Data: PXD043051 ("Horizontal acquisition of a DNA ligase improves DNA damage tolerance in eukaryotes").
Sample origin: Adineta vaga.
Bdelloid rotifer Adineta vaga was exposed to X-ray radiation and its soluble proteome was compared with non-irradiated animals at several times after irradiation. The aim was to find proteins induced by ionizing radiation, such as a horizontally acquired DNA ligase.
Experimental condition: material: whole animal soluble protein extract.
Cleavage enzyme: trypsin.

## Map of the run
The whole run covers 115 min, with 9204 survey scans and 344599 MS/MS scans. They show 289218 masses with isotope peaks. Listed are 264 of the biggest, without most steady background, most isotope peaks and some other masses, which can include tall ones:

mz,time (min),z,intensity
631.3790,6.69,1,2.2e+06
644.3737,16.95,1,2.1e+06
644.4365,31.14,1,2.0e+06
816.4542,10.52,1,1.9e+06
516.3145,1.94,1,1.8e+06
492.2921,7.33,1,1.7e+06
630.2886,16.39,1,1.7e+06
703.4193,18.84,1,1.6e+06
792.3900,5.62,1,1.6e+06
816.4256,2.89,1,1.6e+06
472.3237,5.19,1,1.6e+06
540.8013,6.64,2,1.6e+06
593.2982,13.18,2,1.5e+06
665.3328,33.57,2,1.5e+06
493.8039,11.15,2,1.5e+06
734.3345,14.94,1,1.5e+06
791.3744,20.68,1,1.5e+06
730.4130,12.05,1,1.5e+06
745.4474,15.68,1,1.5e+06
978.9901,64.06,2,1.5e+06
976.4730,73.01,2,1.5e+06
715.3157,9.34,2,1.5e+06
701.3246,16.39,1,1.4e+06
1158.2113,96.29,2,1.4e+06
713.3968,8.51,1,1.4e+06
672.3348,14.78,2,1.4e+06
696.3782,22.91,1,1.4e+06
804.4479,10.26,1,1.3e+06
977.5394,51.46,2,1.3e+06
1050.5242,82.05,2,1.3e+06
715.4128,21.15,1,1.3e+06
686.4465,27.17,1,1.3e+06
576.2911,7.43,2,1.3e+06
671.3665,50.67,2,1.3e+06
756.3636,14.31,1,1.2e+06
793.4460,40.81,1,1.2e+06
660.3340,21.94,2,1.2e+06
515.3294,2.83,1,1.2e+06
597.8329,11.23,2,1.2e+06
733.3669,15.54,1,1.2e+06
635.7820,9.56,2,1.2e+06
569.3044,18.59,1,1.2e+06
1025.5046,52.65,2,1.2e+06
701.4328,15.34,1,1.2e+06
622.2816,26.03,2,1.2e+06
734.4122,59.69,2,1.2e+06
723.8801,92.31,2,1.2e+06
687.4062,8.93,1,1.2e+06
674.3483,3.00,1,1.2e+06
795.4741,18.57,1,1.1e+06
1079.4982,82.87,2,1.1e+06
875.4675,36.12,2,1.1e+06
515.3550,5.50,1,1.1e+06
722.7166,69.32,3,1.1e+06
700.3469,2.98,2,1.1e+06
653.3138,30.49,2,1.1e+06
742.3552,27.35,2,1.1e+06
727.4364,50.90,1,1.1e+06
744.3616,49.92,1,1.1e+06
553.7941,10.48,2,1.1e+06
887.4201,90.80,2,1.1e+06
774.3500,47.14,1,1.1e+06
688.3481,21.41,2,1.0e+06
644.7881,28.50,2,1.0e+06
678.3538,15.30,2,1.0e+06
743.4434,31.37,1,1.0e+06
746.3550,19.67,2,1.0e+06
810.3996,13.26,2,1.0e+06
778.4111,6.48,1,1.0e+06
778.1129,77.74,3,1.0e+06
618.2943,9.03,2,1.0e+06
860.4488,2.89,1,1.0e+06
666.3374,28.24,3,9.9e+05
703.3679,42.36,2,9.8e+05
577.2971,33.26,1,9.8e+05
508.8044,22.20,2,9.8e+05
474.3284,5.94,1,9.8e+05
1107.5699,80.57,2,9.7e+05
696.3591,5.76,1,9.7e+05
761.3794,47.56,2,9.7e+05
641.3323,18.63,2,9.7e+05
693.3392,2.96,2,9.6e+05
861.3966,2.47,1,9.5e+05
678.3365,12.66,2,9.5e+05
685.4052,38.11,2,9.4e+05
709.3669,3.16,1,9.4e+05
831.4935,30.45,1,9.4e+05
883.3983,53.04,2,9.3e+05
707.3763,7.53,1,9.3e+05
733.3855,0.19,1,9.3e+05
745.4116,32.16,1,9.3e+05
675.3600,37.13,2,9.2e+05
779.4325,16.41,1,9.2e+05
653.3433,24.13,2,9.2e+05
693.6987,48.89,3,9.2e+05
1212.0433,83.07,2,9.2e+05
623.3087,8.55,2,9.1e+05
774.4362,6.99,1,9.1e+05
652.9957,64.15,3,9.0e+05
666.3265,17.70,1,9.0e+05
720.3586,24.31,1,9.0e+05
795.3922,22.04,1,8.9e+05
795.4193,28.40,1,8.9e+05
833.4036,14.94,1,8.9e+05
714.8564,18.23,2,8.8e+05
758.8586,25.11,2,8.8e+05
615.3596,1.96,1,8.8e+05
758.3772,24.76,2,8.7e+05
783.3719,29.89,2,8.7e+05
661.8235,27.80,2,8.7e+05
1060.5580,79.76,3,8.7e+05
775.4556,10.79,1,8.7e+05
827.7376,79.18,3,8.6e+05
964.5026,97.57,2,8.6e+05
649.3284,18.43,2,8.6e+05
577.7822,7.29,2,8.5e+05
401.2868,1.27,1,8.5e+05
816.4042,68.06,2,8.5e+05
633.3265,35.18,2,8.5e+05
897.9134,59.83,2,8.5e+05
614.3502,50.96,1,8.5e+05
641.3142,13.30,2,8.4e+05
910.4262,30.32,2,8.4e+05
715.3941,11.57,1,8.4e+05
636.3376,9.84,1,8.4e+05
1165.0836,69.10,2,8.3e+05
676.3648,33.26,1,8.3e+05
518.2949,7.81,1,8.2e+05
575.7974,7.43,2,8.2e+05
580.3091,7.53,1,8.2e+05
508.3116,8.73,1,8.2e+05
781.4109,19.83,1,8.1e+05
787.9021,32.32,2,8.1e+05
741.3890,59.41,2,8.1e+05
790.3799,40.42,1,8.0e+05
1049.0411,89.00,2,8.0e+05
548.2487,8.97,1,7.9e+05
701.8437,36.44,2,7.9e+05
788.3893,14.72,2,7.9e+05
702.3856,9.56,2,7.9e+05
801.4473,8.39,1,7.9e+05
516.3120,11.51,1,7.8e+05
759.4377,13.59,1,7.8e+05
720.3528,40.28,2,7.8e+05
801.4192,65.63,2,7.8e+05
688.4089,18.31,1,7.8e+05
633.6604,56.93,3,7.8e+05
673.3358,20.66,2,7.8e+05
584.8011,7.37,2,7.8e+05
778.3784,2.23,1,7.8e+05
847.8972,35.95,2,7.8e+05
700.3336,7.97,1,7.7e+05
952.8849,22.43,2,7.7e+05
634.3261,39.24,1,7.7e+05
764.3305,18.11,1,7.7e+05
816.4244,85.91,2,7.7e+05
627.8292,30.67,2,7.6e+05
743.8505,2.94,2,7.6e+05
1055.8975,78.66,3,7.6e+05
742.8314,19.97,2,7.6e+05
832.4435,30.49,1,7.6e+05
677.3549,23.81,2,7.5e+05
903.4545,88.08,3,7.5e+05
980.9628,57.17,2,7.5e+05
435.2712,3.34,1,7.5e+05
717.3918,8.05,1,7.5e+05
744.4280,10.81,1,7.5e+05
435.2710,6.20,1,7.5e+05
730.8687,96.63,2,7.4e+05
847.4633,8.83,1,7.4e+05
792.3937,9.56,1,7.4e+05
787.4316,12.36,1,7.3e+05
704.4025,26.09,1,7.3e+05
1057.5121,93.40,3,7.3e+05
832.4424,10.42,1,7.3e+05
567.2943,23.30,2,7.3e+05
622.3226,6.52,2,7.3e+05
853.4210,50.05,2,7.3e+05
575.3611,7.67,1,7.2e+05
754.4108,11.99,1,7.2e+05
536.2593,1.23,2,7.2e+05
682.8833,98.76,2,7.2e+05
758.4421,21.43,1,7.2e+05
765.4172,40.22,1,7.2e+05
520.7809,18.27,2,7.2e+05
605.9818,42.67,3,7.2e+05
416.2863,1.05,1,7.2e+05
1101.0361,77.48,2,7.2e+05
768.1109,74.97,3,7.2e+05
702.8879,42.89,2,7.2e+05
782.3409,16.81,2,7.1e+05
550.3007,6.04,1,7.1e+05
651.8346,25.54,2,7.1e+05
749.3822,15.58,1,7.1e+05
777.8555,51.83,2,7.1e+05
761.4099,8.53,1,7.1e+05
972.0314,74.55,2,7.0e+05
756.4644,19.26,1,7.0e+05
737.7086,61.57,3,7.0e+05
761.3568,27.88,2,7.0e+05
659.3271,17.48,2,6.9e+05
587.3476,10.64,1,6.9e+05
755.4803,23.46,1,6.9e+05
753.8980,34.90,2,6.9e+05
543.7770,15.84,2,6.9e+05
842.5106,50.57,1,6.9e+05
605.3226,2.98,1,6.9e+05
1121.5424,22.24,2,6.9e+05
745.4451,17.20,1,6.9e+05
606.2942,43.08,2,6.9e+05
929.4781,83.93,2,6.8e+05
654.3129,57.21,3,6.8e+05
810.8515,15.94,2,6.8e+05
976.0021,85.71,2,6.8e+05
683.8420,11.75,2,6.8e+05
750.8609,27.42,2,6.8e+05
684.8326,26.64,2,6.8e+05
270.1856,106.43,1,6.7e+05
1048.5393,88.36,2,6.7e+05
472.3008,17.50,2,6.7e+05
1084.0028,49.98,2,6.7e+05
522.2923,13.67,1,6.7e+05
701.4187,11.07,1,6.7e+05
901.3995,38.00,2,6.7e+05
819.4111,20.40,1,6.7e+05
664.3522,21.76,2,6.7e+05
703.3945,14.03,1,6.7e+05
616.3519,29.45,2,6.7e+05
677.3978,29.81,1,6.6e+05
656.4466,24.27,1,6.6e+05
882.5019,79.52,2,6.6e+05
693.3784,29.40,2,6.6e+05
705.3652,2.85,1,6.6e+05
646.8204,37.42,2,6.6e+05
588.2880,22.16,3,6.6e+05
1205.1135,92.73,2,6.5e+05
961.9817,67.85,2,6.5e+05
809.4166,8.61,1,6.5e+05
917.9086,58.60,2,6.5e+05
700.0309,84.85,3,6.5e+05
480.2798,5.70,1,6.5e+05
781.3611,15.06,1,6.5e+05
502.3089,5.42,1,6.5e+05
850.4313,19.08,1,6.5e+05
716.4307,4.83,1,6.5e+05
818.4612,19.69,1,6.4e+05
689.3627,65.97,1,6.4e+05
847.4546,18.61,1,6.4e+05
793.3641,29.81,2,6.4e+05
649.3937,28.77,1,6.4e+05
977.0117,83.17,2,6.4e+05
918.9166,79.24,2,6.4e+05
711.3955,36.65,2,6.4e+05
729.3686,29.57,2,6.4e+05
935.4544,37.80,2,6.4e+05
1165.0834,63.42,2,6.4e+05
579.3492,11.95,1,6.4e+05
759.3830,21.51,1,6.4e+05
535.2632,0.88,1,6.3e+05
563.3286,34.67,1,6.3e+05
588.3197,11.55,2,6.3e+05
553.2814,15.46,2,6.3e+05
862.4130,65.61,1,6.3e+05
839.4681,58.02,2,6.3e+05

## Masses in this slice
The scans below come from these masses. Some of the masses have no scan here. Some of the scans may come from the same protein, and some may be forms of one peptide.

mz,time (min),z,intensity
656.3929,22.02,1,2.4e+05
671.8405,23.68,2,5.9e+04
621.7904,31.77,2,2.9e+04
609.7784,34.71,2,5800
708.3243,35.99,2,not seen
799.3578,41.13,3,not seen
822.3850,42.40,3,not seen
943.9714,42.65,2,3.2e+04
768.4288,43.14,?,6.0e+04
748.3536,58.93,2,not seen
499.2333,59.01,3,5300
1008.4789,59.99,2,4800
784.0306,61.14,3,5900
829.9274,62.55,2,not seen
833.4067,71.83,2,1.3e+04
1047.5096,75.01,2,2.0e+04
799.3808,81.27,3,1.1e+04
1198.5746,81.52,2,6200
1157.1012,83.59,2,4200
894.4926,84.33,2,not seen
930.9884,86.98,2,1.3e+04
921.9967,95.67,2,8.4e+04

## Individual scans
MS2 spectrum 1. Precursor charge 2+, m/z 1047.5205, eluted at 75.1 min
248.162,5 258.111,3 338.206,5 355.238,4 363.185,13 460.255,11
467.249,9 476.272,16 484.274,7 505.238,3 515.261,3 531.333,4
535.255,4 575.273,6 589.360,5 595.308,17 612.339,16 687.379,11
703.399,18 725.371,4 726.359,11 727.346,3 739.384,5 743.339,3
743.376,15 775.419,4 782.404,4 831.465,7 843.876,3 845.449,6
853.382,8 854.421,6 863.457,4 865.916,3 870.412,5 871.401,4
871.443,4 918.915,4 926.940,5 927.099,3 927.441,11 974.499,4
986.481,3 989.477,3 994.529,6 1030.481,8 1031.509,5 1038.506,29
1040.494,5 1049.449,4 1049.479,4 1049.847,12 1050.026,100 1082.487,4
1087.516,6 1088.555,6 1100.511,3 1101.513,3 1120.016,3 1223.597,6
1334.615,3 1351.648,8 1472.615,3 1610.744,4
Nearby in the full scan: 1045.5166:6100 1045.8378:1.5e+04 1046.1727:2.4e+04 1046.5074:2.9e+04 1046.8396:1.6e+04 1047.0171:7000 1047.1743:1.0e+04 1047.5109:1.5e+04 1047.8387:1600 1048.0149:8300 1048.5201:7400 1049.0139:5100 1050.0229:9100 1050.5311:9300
Peptide call: QIIEQMQNDYQNLLDTK
ID confidence: 99%
From: IF rod domain-containing protein (JYZ213_LOCUS9416, A0A819NKV2, Adineta steineri)
Peak labels: 1038.506 is precursor-H2O 2+, 703.399 is y6, 595.308 is b5-NH3, 612.339 is b5, 476.272 is y4, 743.376 is b6, 363.185 is y3, 726.359 is b6-NH3, 927.441 is y15 2+ isotope, 467.249 is b4-NH3, 1351.648 is y11, 831.465 is y7, 484.274 is b4, 994.529 is y8, 854.421 is b7-NH3, 1223.597 is y10, 926.940 is y15 2+, 338.206 is b3-NH3, 589.360 is y5, 248.162 is y2, 870.412 is y14 2+, 1082.487 is b9-H2O, 871.443 is b7, 355.238 is b3, 1610.744 is y13, 725.371 is b6-H2O, 974.499 is y16-H2O 2+, 1101.513 is b9 isotope, 258.111 is int. EQ, 1100.511 is b9, 1334.615 is y11-NH3

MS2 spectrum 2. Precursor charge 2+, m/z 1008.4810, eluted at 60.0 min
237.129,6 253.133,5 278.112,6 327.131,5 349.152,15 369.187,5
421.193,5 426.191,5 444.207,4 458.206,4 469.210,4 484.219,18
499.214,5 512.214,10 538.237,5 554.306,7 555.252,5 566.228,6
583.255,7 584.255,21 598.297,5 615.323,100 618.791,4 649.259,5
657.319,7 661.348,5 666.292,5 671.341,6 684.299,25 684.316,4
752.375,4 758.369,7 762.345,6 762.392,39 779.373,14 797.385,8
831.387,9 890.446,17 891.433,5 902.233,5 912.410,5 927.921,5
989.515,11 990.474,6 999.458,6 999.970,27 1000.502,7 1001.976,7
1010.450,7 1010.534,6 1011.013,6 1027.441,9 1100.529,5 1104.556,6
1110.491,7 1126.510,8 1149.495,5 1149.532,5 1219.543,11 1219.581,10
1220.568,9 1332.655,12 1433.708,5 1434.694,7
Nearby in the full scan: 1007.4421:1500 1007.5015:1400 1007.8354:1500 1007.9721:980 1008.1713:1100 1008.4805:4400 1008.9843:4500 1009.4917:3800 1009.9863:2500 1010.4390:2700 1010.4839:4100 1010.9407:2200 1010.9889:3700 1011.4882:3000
Peptide call: YANYATIDDVQFPQGTGR
ID confidence: 99%
From: Uncharacterized protein (EDS130_LOCUS2591, A0A814AT94, Adineta ricciae)
Peak labels: 615.323 is y6, 762.392 is y7, 999.970 is precursor-NH3 2+, 684.299 is b6, 484.219 is a4, 890.446 is y8, 349.152 is b3, 779.373 is b7-H2O, 1332.655 is y12, 989.515 is y9, 1219.581 is y11, 512.214 is b4, 1027.441 is b9, 797.385 is b7, 1126.510 is b10, 583.255 is b5, 278.112 is int. NY, 999.458 is precursor-H2O 2+, 566.228 is b5-NH3, 1104.556 is y10, 891.433 is y16 2+, 598.297 is y6-NH3, 1433.708 is y13, 666.292 is b6-H2O, 912.410 is b8

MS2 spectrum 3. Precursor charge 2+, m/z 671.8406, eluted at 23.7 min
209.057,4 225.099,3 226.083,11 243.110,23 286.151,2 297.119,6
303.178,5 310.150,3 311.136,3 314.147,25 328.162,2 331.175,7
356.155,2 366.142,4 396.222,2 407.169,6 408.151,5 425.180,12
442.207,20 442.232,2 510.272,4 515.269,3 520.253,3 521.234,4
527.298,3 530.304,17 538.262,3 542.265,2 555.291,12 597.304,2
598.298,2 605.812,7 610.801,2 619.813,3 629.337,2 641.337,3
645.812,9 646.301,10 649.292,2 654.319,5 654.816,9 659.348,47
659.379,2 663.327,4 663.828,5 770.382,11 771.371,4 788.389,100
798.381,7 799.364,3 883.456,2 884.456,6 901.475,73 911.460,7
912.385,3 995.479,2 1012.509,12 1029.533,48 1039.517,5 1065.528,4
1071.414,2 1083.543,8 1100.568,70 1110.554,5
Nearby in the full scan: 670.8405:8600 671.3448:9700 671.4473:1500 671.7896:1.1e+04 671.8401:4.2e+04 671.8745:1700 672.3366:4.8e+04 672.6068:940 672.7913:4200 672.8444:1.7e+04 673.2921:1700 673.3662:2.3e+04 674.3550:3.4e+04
Peptide call: NQAQIEENLQR
ID confidence: 99%
From: Uncharacterized protein (XAT740_LOCUS34932, A0A815M5B7, Adineta ricciae)
Peak labels: 788.389 is y6, 901.475 is y7, 1100.568 is y9, 1029.533 is y8, 659.348 is y5, 314.147 is b3, 243.110 is b2, 442.207 is b4, 530.304 is y4, 1012.509 is y8-NH3, 425.180 is b4-NH3, 555.291 is b5, 770.382 is y6-H2O, 226.083 is b2-NH3, 1083.543 is y9-NH3, 605.812 is y10-H2O 2+, 297.119 is b3-NH3, 884.456 is y7-NH3, 663.828 is precursor-NH3 2+ isotope, 303.178 is y2, 771.371 is y6-NH3, 663.327 is precursor-NH3 2+, 641.337 is y5-H2O, 538.262 is b5-NH3, 527.298 is a5, 225.099 is b2-H2O, 515.269 is y8 2+, 286.151 is a3, 442.232 is y7-H2O 2+, 883.456 is y7-H2O, 328.162 is int. QAQ

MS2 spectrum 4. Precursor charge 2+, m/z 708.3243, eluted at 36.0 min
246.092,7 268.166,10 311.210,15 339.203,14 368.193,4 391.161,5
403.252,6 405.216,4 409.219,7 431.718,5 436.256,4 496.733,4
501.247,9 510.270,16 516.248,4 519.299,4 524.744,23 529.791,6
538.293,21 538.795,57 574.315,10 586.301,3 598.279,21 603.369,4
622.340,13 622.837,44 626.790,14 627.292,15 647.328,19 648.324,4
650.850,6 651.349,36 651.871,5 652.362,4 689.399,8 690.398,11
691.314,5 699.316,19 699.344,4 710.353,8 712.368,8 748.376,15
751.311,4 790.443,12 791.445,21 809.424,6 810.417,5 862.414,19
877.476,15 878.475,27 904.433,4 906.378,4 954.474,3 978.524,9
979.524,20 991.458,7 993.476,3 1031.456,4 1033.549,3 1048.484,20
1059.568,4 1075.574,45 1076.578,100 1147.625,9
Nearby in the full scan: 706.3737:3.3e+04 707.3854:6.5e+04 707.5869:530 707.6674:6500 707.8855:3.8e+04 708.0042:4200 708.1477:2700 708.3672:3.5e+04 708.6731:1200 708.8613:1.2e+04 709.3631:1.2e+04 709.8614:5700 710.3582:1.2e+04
Peptide call: YGFGENTHTSFR
ID confidence: 99%
From: Maltase (EDS130_LOCUS24557, A0A814VG26, Adineta ricciae)
Peak labels: 524.744 is y9 2+, 598.279 is y10 2+, 1048.484 is y9, 699.316 is precursor-H2O 2+, 647.328 is y5, 862.414 is y7, 510.270 is y4, 748.376 is y6, 627.292 is y11 2+ isotope, 626.790 is y11 2+, 991.458 is y8, 409.219 is y3, 431.718 is y7 2+, 391.161 is int. GFGE, 1031.456 is y9-NH3, 751.311 is b7-H2O, 906.378 is b8

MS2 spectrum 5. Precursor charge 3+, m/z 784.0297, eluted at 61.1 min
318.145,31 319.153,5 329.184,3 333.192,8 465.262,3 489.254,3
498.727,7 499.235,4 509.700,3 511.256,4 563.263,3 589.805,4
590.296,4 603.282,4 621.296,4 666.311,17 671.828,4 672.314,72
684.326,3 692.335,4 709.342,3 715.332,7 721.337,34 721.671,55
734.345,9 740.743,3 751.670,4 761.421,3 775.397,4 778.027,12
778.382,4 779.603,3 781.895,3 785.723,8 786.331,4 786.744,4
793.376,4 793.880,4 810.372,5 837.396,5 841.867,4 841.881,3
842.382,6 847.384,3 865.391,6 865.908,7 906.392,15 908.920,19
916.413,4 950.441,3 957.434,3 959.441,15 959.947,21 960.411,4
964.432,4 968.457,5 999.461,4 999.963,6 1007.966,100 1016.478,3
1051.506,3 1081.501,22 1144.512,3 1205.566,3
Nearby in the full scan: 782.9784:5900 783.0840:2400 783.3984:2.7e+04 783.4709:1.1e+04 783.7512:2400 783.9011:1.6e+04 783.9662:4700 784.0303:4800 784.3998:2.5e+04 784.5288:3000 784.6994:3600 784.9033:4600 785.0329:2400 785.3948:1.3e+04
Peptide call: STFPSSGSISGHWLGDNTADWK
ID confidence: 90%
From: Maltase (EDS130_LOCUS24557, A0A814VG26, Adineta ricciae)
Peak labels: 1007.966 is y19 2+, 672.314 is y19 3+, 721.671 is y20 3+ isotope, 721.337 is y20 3+, 318.145 is b3-H2O, 1081.501 is y20 2+, 959.947 is y18 2+ isotope, 666.311 is b13 2+, 959.441 is y18 2+, 906.392 is y8, 778.027 is precursor-H2O 3+, 734.345 is y6, 333.192 is y2, 999.963 is y19-NH3 2+ isotope, 603.282 is y10 2+, 916.413 is b18 2+, 999.461 is y19-NH3 2+, 950.441 is y18-H2O 2+, 1205.566 is y10

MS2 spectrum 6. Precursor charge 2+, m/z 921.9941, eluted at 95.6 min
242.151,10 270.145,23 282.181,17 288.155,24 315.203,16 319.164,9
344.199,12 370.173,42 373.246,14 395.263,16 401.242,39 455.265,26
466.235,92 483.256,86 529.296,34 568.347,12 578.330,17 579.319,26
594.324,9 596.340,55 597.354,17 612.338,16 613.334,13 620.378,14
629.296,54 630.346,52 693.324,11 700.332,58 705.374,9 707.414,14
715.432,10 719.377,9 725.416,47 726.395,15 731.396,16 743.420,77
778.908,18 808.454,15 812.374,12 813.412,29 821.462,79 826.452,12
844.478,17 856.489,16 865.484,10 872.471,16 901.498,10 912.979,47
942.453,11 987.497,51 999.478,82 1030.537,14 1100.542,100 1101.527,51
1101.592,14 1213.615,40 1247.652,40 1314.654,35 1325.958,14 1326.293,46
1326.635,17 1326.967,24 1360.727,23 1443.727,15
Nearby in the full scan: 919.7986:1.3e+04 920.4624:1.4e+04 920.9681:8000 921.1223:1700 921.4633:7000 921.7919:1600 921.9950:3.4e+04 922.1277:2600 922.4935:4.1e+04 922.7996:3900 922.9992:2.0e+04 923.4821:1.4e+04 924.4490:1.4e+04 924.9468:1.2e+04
Peptide call: SSLLQTLTGEIAYFDGK
ID confidence: 90%
From: Uncharacterized protein (XAT740_LOCUS23547, A0A814W7J6, Adineta ricciae)
Peak labels: 1100.542 is y10, 466.235 is y4, 999.478 is y9, 743.420 is b7, 700.332 is y6, 629.296 is y5, 630.346 is b6, 912.979 is precursor-H2O 2+, 725.416 is b7-H2O, 1213.615 is y11, 401.242 is b4, 1314.654 is y12, 529.296 is b5, 813.412 is y7, 288.155 is b3, 270.145 is b3-H2O, 844.478 is b8, 612.338 is b6-H2O, 726.395 is b7-NH3, 373.246 is a4, 1030.537 is b10, 826.452 is b8-H2O, 942.453 is y8, 715.432 is a7, 901.498 is b9, 242.151 is int. LQ, 319.164 is y3
Likely also present: NSPAIIFIDELDSIAPK [z=2] - 315.203 is y3, 370.173 is b4, 483.256 is b5, 596.340 is b6, 856.489 is b8, 872.471 is y8, 987.497 is y9, 1247.652 is y11

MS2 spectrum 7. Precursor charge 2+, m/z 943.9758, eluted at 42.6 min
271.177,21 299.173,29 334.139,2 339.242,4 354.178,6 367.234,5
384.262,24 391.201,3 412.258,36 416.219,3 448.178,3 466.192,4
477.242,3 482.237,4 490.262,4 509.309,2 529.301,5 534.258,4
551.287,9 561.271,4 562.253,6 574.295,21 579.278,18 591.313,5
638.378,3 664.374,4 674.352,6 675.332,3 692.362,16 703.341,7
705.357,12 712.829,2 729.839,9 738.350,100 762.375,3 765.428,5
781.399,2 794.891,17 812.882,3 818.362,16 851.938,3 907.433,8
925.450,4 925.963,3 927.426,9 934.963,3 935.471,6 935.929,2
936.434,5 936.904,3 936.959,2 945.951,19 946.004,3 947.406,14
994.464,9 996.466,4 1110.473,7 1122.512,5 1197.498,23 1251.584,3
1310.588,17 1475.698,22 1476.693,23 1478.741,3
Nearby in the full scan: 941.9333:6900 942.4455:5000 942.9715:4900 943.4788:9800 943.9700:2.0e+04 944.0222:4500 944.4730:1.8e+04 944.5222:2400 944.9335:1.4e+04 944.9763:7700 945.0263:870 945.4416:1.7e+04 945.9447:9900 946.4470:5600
Peptide call: GGAIIPQQQSAMNTVQ[Deamidated]SR
ID confidence: 95%
From: Maltase (EDS130_LOCUS24557, A0A814VG26, Adineta ricciae)
Peak labels: 738.350 is y13 2+, 412.258 is b5, 299.173 is b4, 384.262 is a5, 1476.693 is y13 isotope, 1475.698 is y13, 271.177 is a4, 794.891 is y14 2+, 705.357 is y6, 994.464 is y9, 729.839 is y13-NH3 2+, 907.433 is y8, 935.471 is precursor-NH3 2+, 354.178 is int. PQQ, 1122.512 is y10, 765.428 is b8, 591.313 is y5, 482.237 is int. PQQQ, 490.262 is y4, 391.201 is y3, 934.963 is precursor-H2O 2+, 1478.741 is b15-H2O, 509.309 is b6

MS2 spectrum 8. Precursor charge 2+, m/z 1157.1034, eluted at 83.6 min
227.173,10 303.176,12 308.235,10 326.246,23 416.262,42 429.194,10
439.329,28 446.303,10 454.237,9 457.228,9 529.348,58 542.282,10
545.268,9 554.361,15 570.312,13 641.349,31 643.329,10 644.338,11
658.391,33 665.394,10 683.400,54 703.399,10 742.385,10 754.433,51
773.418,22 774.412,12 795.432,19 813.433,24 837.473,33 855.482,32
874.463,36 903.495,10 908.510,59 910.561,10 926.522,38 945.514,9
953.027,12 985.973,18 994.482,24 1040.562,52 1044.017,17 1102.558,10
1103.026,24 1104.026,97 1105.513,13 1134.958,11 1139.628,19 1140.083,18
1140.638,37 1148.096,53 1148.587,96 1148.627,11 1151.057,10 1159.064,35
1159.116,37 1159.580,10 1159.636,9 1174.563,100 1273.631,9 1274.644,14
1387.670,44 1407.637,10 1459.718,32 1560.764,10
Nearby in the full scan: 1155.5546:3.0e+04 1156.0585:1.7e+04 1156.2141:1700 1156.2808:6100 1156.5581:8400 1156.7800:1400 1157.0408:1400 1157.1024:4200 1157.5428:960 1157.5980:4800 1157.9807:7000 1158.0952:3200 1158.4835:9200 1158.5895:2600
Peptide call: ILVIDEATANVDNATDELIQR
ID confidence: 99%
From: Uncharacterized protein (XAT740_LOCUS23547, A0A814W7J6, Adineta ricciae)
Peak labels: 1174.563 is y10, 1148.587 is precursor-NH3 2+, 908.510 is b9-H2O, 529.348 is y4, 683.400 is b6, 1148.096 is precursor-H2O 2+, 1040.562 is b10, 754.433 is b7, 1387.670 is y12, 416.262 is y3, 926.522 is b9, 874.463 is y7, 837.473 is b8-H2O, 658.391 is y5, 855.482 is b8, 641.349 is y5-NH3, 439.329 is b4, 994.482 is y18 2+, 326.246 is b3, 773.418 is y6, 1139.628 is b11, 985.973 is y18-NH3 2+, 1044.017 is y19 2+, 554.361 is b5, 1274.644 is y11 isotope, 303.176 is y2, 665.394 is b6-H2O, 227.173 is b2, 308.235 is b3-H2O, 457.228 is int. VIDE, 1273.631 is y11, 945.514 is y8

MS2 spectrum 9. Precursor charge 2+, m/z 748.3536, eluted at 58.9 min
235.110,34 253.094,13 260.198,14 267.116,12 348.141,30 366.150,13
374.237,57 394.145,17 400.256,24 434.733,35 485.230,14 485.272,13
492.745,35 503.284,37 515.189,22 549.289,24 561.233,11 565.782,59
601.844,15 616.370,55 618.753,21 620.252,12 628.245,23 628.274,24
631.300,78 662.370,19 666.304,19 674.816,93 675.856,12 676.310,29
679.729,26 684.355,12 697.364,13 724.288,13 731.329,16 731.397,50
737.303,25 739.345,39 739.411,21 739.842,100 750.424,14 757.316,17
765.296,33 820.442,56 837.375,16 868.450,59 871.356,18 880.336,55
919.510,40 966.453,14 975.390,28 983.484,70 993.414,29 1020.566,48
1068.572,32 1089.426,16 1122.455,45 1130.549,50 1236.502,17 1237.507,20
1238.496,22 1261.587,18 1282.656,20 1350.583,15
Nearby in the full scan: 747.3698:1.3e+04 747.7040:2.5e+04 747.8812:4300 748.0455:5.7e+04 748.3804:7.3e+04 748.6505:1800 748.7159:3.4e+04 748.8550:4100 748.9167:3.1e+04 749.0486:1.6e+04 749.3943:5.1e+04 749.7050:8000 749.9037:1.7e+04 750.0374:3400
Peptide call: FSMFN[Deamidated]HDIENLK
ID confidence: 99%
From: a variant or close relative of Maltase (EDS130_LOCUS24557, A0A814VG26, Adineta ricciae)
Peak labels: 739.842 is precursor-NH3 2+, 674.816 is y11 2+, 631.300 is y10 2+, 983.484 is y8, 565.782 is y9 2+, 868.450 is y7, 374.237 is y3, 616.370 is y5, 880.336 is b7, 731.397 is y6, 1130.549 is y9, 1122.455 is b9, 739.345 is precursor-H2O 2+, 503.284 is y4, 434.733 is y7 2+, 235.110 is b2, 765.296 is b6, 348.141 is b3-H2O, 993.414 is b8, 975.390 is b8-H2O, 628.245 is b5, 515.189 is int. FN[Deamidated]HD, 618.753 is b10 2+, 1237.507 is b10 isotope, 666.304 is y11-NH3 2+, 1261.587 is y10, 1236.502 is b10, 394.145 is int. MFN[Deamidated], 966.453 is y8-NH3, 260.198 is y2, 485.272 is y4-H2O, 253.094 is int. N[Deamidated]H, 366.150 is b3

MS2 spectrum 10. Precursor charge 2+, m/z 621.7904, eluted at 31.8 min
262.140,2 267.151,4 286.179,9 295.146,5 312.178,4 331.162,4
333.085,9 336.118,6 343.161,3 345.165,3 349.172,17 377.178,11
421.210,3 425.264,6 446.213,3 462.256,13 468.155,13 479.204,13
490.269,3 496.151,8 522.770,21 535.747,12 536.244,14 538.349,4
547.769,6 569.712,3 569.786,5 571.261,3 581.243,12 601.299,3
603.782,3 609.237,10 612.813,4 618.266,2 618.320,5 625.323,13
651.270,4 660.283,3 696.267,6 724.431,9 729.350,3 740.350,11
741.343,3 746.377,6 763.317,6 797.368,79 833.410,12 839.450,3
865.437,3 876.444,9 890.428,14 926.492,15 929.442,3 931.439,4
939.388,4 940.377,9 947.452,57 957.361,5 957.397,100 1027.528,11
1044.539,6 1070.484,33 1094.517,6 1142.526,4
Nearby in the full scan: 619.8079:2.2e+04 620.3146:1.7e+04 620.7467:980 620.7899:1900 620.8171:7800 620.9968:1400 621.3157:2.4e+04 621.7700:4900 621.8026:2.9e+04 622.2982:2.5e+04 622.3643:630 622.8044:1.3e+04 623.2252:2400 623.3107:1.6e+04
Peptide call: TAIC[Carbamidomethyl]GDYISDK
ID confidence: 50%
Other contenders: TAIC[Carbamidomethyl]GDYLSDK, 50%
Leucine and isoleucine cannot be told apart here.
From: Maltase (EDS130_LOCUS24557, A0A814VG26, Adineta ricciae)
Peak labels (first sequence): 957.397 is y8, 797.368 is y7, 1070.484 is y9, 349.172 is y3, 536.244 is y9 2+ isotope, 462.256 is y4, 479.204 is y8 2+, 625.323 is y5, 535.747 is y9 2+, 740.350 is y6, 286.179 is b3, 333.085 is int. C[Carbamidomethyl]GD, 940.377 is y8-NH3, 496.151 is int. C[Carbamidomethyl]GDY, 763.317 is b7-H2O, 336.118 is int. GDY, 331.162 is y3-H2O, 939.388 is y8-H2O, 446.213 is b4, 571.261 is y10 2+, 618.266 is b6, 262.140 is y2

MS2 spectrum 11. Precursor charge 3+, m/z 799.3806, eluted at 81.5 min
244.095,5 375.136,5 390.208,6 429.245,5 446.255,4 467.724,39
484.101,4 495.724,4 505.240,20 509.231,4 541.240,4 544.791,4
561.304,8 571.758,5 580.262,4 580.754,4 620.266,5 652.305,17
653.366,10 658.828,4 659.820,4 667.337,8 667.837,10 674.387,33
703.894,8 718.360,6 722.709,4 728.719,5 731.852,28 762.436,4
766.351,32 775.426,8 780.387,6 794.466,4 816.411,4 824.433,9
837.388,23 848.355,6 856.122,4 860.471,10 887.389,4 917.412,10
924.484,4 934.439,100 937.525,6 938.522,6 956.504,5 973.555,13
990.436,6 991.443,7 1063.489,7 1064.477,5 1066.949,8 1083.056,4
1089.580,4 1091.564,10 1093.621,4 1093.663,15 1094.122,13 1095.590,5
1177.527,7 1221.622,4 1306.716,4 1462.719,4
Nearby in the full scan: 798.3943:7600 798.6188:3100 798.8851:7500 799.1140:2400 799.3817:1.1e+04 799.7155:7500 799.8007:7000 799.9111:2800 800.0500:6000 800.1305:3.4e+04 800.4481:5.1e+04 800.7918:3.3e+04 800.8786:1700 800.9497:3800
Peptide call: IKFDGIWIDMNEPANFDTNR
ID confidence: 99%
From: Maltase (EDS130_LOCUS24557, A0A814VG26, Adineta ricciae)
Peak labels: 934.439 is y8, 467.724 is y8 2+, 674.387 is b6, 766.351 is y6, 731.852 is b12 2+, 837.388 is y7, 505.240 is y4, 652.305 is y5, 973.555 is b8, 667.837 is b11 2+ isotope, 860.471 is b7, 917.412 is y8-NH3, 667.337 is b11 2+, 561.304 is b5, 1063.489 is y9, 1177.527 is y10, 780.387 is b13 2+, 390.208 is y3, 375.136 is int. MNE, 244.095 is int. NE, 580.754 is y10-NH3 2+, 580.262 is y10-H2O 2+, 544.791 is b9 2+, 658.828 is b11-NH3 2+, 1462.719 is b12

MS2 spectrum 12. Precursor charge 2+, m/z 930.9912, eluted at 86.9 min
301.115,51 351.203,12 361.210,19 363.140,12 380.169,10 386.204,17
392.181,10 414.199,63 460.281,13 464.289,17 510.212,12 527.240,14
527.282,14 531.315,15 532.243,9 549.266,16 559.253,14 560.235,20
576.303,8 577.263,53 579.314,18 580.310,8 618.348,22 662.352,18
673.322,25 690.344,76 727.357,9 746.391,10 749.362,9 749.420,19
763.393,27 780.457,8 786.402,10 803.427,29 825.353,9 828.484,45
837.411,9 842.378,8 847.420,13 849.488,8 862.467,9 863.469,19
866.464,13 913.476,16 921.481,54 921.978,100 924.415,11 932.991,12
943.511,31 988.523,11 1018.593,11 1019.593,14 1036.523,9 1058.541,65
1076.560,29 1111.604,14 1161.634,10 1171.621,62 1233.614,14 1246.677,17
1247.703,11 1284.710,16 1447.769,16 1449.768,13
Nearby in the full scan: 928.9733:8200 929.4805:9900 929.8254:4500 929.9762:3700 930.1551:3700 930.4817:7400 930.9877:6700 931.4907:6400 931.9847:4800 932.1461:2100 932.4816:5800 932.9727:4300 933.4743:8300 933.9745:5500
Peptide call: DANIYLLDDPLSAVDVK
ID confidence: 80%
Other contenders: NADIYLLDDPLSAVDVK, 10%
Different peptides fit this precursor.
Peak labels (first sequence): 921.978 is precursor-H2O 2+, 690.344 is b6, 1058.541 is y10, 414.199 is b4, 1171.621 is y11, 577.263 is b5, 301.115 is b3, 828.484 is y8, 943.511 is y9, 803.427 is b7, 673.322 is b6-NH3, 618.348 is y6, 560.235 is b5-NH3, 361.210 is y3, 662.352 is a6, 386.204 is a4, 549.266 is a5, 1284.710 is y12, 1447.769 is y13, 531.315 is y5, 559.253 is b5-H2O, 460.281 is y4, 786.402 is b7-NH3

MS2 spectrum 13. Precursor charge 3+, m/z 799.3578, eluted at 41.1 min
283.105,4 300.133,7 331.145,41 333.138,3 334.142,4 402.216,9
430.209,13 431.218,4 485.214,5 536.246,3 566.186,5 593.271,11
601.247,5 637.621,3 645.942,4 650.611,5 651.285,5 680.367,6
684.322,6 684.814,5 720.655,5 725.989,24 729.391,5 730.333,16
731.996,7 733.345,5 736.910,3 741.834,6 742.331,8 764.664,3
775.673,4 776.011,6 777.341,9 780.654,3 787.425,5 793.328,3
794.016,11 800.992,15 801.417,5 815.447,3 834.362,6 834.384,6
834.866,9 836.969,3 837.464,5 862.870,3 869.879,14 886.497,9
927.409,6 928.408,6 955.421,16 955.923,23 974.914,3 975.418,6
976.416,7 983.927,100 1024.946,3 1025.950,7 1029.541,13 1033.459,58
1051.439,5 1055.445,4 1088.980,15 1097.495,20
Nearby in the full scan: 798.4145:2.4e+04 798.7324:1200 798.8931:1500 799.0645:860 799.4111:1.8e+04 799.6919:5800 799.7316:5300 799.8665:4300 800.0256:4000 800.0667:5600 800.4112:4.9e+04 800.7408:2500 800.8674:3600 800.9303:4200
Peptide call: AMQVGGN[Deamidated]ANAEAFFQQHGC[Carbamidomethyl]QTK with an M+1 precursor
ID confidence: 20%
Other contenders: AMQVGGNAN[Deamidated]AEAFFQQHGC[Carbamidomethyl]QTK with an M+1 precursor, 20%; AMQVGGNANAEAFFQ[Deamidated]QHGC[Carbamidomethyl]QTK with an M+1 precursor, 10%; AMQVGGNANAEAFFQQ[Deamidated]HGC[Carbamidomethyl]QTK with an M+1 precursor, 5%; none of these, 45%
From: Arf-GAP domain-containing protein (EDS130_LOCUS11434, A0A814BWX1, Adineta ricciae), if the peptide is right
Peak labels (first sequence): 331.145 is b3, 730.333 is b8, 430.209 is b4, 593.271 is y5, 402.216 is a4, 975.418 is y18-NH3 2+ isotope, 485.214 is y8-NH3 2+, 974.914 is y18-NH3 2+, 536.246 is y4

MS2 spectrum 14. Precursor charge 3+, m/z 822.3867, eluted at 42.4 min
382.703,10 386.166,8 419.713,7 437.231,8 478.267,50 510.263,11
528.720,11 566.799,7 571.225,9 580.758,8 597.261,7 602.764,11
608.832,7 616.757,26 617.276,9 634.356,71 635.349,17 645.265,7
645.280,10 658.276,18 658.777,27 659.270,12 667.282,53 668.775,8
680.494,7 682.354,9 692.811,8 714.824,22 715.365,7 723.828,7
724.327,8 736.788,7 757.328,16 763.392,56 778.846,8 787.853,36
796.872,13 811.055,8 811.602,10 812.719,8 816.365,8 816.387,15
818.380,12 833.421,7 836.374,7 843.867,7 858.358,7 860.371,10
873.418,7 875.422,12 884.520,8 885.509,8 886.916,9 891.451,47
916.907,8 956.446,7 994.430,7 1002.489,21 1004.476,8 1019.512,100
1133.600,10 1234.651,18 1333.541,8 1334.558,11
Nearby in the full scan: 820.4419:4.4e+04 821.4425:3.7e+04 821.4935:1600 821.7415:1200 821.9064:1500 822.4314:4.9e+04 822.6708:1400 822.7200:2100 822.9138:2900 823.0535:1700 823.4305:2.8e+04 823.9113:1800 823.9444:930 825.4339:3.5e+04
Peptide call: SGVSHSAMTDMQTIQQEGVTTTR
ID confidence: 90%
From: Arf-GAP domain-containing protein (EDS130_LOCUS11434, A0A814BWX1, Adineta ricciae)
Peak labels: 1019.512 is y9, 634.356 is y6, 763.392 is y7, 667.282 is b13 2+, 478.267 is y4, 891.451 is y8, 787.853 is b15 2+, 658.777 is b13-NH3 2+, 616.757 is b12 2+, 714.824 is b14-H2O 2+, 1002.489 is y9-NH3, 658.276 is b13-H2O 2+, 757.328 is b8, 816.387 is precursor-H2O 3+, 510.263 is y9 2+, 724.327 is b14 2+ isotope, 386.166 is int. QQE, 778.846 is b15-H2O 2+, 1333.541 is b13, 437.231 is y8-H2O 2+, 994.430 is b19 2+, 566.799 is y10 2+, 723.828 is b14 2+

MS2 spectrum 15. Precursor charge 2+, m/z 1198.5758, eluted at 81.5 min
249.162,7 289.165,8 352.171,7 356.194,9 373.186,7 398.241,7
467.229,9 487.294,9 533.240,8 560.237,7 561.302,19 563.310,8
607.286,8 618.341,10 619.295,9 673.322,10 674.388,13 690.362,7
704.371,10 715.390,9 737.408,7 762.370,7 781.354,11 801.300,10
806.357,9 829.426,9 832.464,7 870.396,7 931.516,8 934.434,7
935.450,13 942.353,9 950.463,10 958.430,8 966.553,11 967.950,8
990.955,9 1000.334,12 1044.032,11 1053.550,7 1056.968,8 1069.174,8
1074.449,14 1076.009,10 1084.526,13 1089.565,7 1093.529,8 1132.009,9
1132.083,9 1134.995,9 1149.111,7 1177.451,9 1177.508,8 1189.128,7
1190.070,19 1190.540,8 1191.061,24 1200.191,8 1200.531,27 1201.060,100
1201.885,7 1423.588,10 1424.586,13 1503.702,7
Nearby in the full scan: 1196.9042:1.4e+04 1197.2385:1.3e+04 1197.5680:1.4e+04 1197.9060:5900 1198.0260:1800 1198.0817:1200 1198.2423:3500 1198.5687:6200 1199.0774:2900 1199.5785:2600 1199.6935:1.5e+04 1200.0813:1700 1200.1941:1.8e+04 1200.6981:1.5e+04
The same neutral mass as scan 11, at another charge and at about the same time. Recurring here: that scan's b5, b6, y8 and y10.
Peptide call: IKFDGIWIDMNEPANFDTNR
ID confidence: 90%
From: Maltase (EDS130_LOCUS24557, A0A814VG26, Adineta ricciae)
Peak labels: 561.302 is b5, 1190.070 is precursor-NH3 2+, 674.388 is b6, 1424.586 is y12 isotope, 1423.588 is y12, 1177.508 is y10, 289.165 is y2, 373.186 is y3-NH3, 934.434 is y8

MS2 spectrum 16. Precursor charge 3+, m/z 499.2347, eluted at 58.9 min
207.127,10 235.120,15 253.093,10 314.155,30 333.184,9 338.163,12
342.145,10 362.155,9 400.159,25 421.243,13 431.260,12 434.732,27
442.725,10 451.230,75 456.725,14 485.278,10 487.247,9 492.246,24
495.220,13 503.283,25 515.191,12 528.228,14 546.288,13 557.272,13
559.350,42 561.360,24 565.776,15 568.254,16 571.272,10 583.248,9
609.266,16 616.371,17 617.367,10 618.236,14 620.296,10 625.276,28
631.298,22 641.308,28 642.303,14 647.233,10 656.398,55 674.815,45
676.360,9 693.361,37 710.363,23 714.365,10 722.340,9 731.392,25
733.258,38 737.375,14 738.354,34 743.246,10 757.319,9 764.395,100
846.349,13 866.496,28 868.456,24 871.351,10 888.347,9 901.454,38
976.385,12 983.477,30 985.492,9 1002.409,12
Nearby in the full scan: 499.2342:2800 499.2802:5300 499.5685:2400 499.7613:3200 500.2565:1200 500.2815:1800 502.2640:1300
Same neutral mass as scan 9, in a different charge state and at about the same time. Recurring here: scan 9's y5, y6, y7, y7 2+, y8, y9 2+, y10 2+ and y11 2+.
Peptide call: FSMFN[Deamidated]HDIENLK
ID confidence: 99%
From: a variant or close relative of Maltase (EDS130_LOCUS24557, A0A814VG26, Adineta ricciae)
Peak labels: 674.815 is y11 2+, 983.477 is y8, 434.732 is y7 2+, 503.283 is y4, 731.392 is y6, 400.159 is int. FN[Deamidated]H, 492.246 is y8 2+, 868.456 is y7, 631.298 is y10 2+, 616.371 is y5, 565.776 is y9 2+, 495.220 is int. HDIE, 557.272 is y9-NH3 2+, 515.191 is int. FN[Deamidated]HD, 976.385 is b8-NH3, 485.278 is y4-H2O, 714.365 is y6-NH3

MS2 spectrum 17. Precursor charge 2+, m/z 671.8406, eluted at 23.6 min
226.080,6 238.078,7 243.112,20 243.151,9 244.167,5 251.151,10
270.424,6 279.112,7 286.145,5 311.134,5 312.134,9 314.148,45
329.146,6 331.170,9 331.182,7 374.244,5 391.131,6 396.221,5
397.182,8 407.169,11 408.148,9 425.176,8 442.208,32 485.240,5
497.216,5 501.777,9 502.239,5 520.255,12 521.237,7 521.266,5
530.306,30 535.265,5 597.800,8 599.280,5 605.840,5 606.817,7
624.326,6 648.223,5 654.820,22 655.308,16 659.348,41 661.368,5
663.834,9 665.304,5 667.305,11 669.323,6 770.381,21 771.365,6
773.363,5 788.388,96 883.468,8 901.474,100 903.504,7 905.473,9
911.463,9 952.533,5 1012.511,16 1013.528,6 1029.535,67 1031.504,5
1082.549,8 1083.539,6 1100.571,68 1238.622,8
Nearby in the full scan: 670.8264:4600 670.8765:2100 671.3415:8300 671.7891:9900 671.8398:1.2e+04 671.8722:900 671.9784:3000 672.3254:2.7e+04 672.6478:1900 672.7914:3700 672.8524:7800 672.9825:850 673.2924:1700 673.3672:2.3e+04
The same precursor as scan 3 and at about the same time. Recurring here: that scan's b3, b4, y4, y5, y6, y7, y8 and y9.
Peptide call: NQAQIEENLQR
ID confidence: 99%
From: Uncharacterized protein (XAT740_LOCUS34932, A0A815M5B7, Adineta ricciae)
Peak labels: 901.474 is y7, 788.388 is y6, 1100.571 is y9, 1029.535 is y8, 314.148 is b3, 659.348 is y5, 442.208 is b4, 530.306 is y4, 770.381 is y6-H2O, 243.112 is b2, 1012.511 is y8-NH3, 667.305 is b6-NH3, 425.176 is b4-NH3, 883.468 is y7-H2O, 1082.549 is y9-H2O, 226.080 is b2-NH3, 1083.539 is y9-NH3, 771.365 is y6-NH3, 485.240 is int. ENLQ

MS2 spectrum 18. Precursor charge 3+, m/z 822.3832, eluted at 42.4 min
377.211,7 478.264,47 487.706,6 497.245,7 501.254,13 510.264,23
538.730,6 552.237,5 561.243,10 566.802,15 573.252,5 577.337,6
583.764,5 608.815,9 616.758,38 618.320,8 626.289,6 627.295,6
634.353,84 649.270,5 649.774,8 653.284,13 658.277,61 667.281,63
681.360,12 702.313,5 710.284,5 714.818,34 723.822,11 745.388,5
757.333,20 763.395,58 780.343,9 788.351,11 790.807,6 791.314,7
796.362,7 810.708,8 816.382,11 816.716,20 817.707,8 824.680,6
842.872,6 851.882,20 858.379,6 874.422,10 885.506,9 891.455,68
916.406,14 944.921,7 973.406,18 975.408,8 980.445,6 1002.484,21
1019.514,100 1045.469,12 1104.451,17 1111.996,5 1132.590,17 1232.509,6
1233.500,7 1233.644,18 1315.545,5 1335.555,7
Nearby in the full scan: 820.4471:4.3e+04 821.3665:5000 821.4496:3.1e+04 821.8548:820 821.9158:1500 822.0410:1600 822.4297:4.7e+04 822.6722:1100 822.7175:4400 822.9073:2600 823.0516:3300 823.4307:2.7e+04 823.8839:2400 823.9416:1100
The same precursor as scan 14 and at about the same time. Recurring here: scan 14's b14 2+, y4, y6, y7, y8, y9, y9 2+ and y10 2+.
Peptide call: SGVSHSAMTDMQTIQQEGVTTTR
ID confidence: 99%
From: Arf-GAP domain-containing protein (EDS130_LOCUS11434, A0A814BWX1, Adineta ricciae)
Peak labels: 1019.514 is y9, 634.353 is y6, 891.455 is y8, 667.281 is b13 2+, 658.277 is b13-H2O 2+, 763.395 is y7, 478.264 is y4, 616.758 is b12 2+, 714.818 is b14-H2O 2+, 510.264 is y9 2+, 1002.484 is y9-NH3, 851.882 is b16 2+, 816.716 is precursor-NH3 3+, 757.333 is b8, 973.406 is b10, 1233.644 is y11, 1132.590 is y10, 1104.451 is b11, 566.802 is y10 2+, 916.406 is b17 2+, 501.254 is y9-H2O 2+, 681.360 is y12 2+, 816.382 is precursor-H2O 3+, 723.822 is b14 2+, 874.422 is y8-NH3, 608.815 is y11-NH3 2+, 377.211 is y3, 944.921 is b18 2+, 858.379 is b9, 626.289 is b7, 1232.509 is b12, 577.337 is y5, 842.872 is b16-H2O 2+, 1315.545 is b13-H2O, 745.388 is y7-H2O

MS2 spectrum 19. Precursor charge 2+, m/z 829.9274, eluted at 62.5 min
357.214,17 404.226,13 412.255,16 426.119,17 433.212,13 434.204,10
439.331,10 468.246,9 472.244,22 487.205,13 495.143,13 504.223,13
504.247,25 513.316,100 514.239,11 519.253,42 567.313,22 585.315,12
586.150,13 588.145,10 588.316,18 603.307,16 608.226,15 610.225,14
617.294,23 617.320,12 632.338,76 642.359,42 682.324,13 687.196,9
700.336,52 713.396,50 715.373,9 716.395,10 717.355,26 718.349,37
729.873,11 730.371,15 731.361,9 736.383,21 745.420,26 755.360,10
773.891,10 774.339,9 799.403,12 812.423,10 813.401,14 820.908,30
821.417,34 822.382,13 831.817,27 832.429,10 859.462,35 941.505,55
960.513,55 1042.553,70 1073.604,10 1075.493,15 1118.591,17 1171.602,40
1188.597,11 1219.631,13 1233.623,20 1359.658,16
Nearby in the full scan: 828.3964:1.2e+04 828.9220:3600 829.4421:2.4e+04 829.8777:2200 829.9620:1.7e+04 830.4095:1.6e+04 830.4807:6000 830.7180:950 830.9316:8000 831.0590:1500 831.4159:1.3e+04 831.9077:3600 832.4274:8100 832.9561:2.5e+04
Peptide call: not identified

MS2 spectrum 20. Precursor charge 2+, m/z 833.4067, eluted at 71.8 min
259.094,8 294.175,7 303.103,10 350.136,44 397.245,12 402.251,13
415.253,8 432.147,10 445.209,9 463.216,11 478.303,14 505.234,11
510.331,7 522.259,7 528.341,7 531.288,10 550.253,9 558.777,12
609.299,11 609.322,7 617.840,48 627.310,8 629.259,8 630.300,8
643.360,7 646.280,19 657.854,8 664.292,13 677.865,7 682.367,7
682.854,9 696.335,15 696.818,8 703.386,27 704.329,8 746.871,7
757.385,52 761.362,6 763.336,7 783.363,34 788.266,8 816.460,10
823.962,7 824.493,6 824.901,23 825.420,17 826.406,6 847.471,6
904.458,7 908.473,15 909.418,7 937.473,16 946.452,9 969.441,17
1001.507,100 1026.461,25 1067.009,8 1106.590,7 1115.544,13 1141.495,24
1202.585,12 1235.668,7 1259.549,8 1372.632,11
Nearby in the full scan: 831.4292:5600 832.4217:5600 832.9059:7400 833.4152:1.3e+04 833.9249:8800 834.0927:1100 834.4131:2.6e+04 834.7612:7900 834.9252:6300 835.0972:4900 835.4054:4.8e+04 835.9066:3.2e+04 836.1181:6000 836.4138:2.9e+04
Peptide call: [Acetyl]-MEEPTKSDIDAIFK
ID confidence: 99%
From: Arf-GAP domain-containing protein (EDS130_LOCUS11434, A0A814BWX1, Adineta ricciae)
Peak labels: 617.840 is y11 2+, 824.901 is precursor-NH3 2+, 908.473 is y8, 478.303 is y4, 1372.632 is b12, 303.103 is b2, 432.147 is b3, 1259.549 is b11, 746.871 is y13 2+, 682.367 is y12 2+, 609.322 is y11-NH3 2+

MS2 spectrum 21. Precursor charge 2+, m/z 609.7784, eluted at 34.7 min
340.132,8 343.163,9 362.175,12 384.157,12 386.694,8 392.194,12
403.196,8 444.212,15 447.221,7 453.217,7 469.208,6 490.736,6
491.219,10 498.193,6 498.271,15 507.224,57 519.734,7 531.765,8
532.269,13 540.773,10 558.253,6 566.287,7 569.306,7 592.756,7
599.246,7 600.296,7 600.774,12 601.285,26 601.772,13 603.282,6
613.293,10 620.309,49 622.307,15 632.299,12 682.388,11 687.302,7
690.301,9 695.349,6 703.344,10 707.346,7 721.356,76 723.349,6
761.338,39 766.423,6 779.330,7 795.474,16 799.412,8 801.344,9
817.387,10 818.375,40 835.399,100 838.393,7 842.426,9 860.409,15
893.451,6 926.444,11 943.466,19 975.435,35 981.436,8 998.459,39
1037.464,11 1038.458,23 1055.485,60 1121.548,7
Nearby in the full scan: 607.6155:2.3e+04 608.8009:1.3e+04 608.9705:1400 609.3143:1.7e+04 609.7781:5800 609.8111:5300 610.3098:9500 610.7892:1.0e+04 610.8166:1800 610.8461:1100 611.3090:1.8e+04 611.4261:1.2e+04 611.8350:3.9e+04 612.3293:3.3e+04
Peptide call: unknown

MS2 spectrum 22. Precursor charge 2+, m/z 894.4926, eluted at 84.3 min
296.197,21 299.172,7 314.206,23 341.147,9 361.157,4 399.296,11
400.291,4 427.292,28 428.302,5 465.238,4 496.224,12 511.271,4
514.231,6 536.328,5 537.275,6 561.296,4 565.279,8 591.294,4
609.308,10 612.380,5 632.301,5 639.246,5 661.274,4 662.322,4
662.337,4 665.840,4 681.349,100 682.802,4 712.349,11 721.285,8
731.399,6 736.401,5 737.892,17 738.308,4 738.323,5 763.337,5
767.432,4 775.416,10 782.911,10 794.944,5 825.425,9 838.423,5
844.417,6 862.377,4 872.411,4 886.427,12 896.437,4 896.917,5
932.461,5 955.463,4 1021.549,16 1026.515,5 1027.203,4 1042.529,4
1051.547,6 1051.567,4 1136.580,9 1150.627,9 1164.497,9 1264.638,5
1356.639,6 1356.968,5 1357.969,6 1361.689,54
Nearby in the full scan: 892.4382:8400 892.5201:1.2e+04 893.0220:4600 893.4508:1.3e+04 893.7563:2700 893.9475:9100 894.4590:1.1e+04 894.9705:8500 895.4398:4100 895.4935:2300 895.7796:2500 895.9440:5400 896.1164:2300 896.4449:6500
Peptide call: ISIIPQDPVLFTGTMR
ID confidence: 99%
From: a variant or close relative of Uncharacterized protein (XAT740_LOCUS23547, A0A814W7J6, Adineta ricciae)
Peak labels: 681.349 is y12 2+, 1361.689 is y12, 427.292 is b4, 314.206 is b3, 296.197 is b3-H2O, 737.892 is y13 2+, 1021.549 is y9, 399.296 is a4, 712.349 is y6, 1136.580 is y10, 825.425 is y7, 341.147 is int. PQD, 565.279 is y5, 1264.638 is y11, 767.432 is b7

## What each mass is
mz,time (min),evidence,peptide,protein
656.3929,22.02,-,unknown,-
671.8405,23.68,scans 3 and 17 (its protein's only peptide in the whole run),NQAQIEENLQR,Uncharacterized protein (A0A815M5B7) (rests on one peptide)
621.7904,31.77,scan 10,TAIC[Carbamidomethyl]GDYISDK (I or L uncertain),Maltase (A0A814VG26)
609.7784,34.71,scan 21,unknown,-
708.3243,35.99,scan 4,YGFGENTHTSFR,Maltase (A0A814VG26)
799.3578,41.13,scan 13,AMQVGGN[Deamidated]ANAEAFFQQHGC[Carbamidomethyl]QTK with an M+1 precursor (only a guess),"Arf-GAP domain-containing protein (A0A814BWX1), if the peptide is right"
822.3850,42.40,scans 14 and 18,SGVSHSAMTDMQTIQQEGVTTTR,Arf-GAP domain-containing protein (A0A814BWX1)
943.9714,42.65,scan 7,GGAIIPQQQSAMNTVQ[Deamidated]SR,Maltase (A0A814VG26)
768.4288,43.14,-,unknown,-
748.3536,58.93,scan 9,FSMFN[Deamidated]HDIENLK,a variant or close relative of Maltase (A0A814VG26)
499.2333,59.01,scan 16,FSMFN[Deamidated]HDIENLK,a variant or close relative of Maltase (A0A814VG26)
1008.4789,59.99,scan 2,YANYATIDDVQFPQGTGR,Uncharacterized protein (A0A814AT94)
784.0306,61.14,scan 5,STFPSSGSISGHWLGDNTADWK,Maltase (A0A814VG26)
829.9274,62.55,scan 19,unknown,-
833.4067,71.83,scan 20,[Acetyl]-MEEPTKSDIDAIFK,Arf-GAP domain-containing protein (A0A814BWX1)
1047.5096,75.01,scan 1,QIIEQMQNDYQNLLDTK,IF rod domain-containing protein (A0A819NKV2)
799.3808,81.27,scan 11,IKFDGIWIDMNEPANFDTNR,Maltase (A0A814VG26)
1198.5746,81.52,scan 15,IKFDGIWIDMNEPANFDTNR,Maltase (A0A814VG26)
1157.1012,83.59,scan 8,ILVIDEATANVDNATDELIQR,Uncharacterized protein (A0A814W7J6)
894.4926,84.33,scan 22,ISIIPQDPVLFTGTMR,a variant or close relative of Uncharacterized protein (A0A814W7J6)
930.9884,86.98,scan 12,DANIYLLDDPLSAVDVK (uncertain),-
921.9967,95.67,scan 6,SSLLQTLTGEIAYFDGK,Uncharacterized protein (A0A814W7J6)

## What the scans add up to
- Scans 4, 5, 7, 9, 10, 11, 15 and 16: 6 peptides of Maltase (EDS130_LOCUS24557, A0A814VG26, Adineta ricciae) or of its close relatives.
- Scans 6, 8 and 22: 3 peptides of Uncharacterized protein (XAT740_LOCUS23547, A0A814W7J6, Adineta ricciae) or of its close relatives.
- Scans 14, 18 and 20: 2 peptides of Arf-GAP domain-containing protein (EDS130_LOCUS11434, A0A814BWX1, Adineta ricciae). These scans cover residues 1-14 and 316-338 of its 710 residues. Scan 13 may belong here too.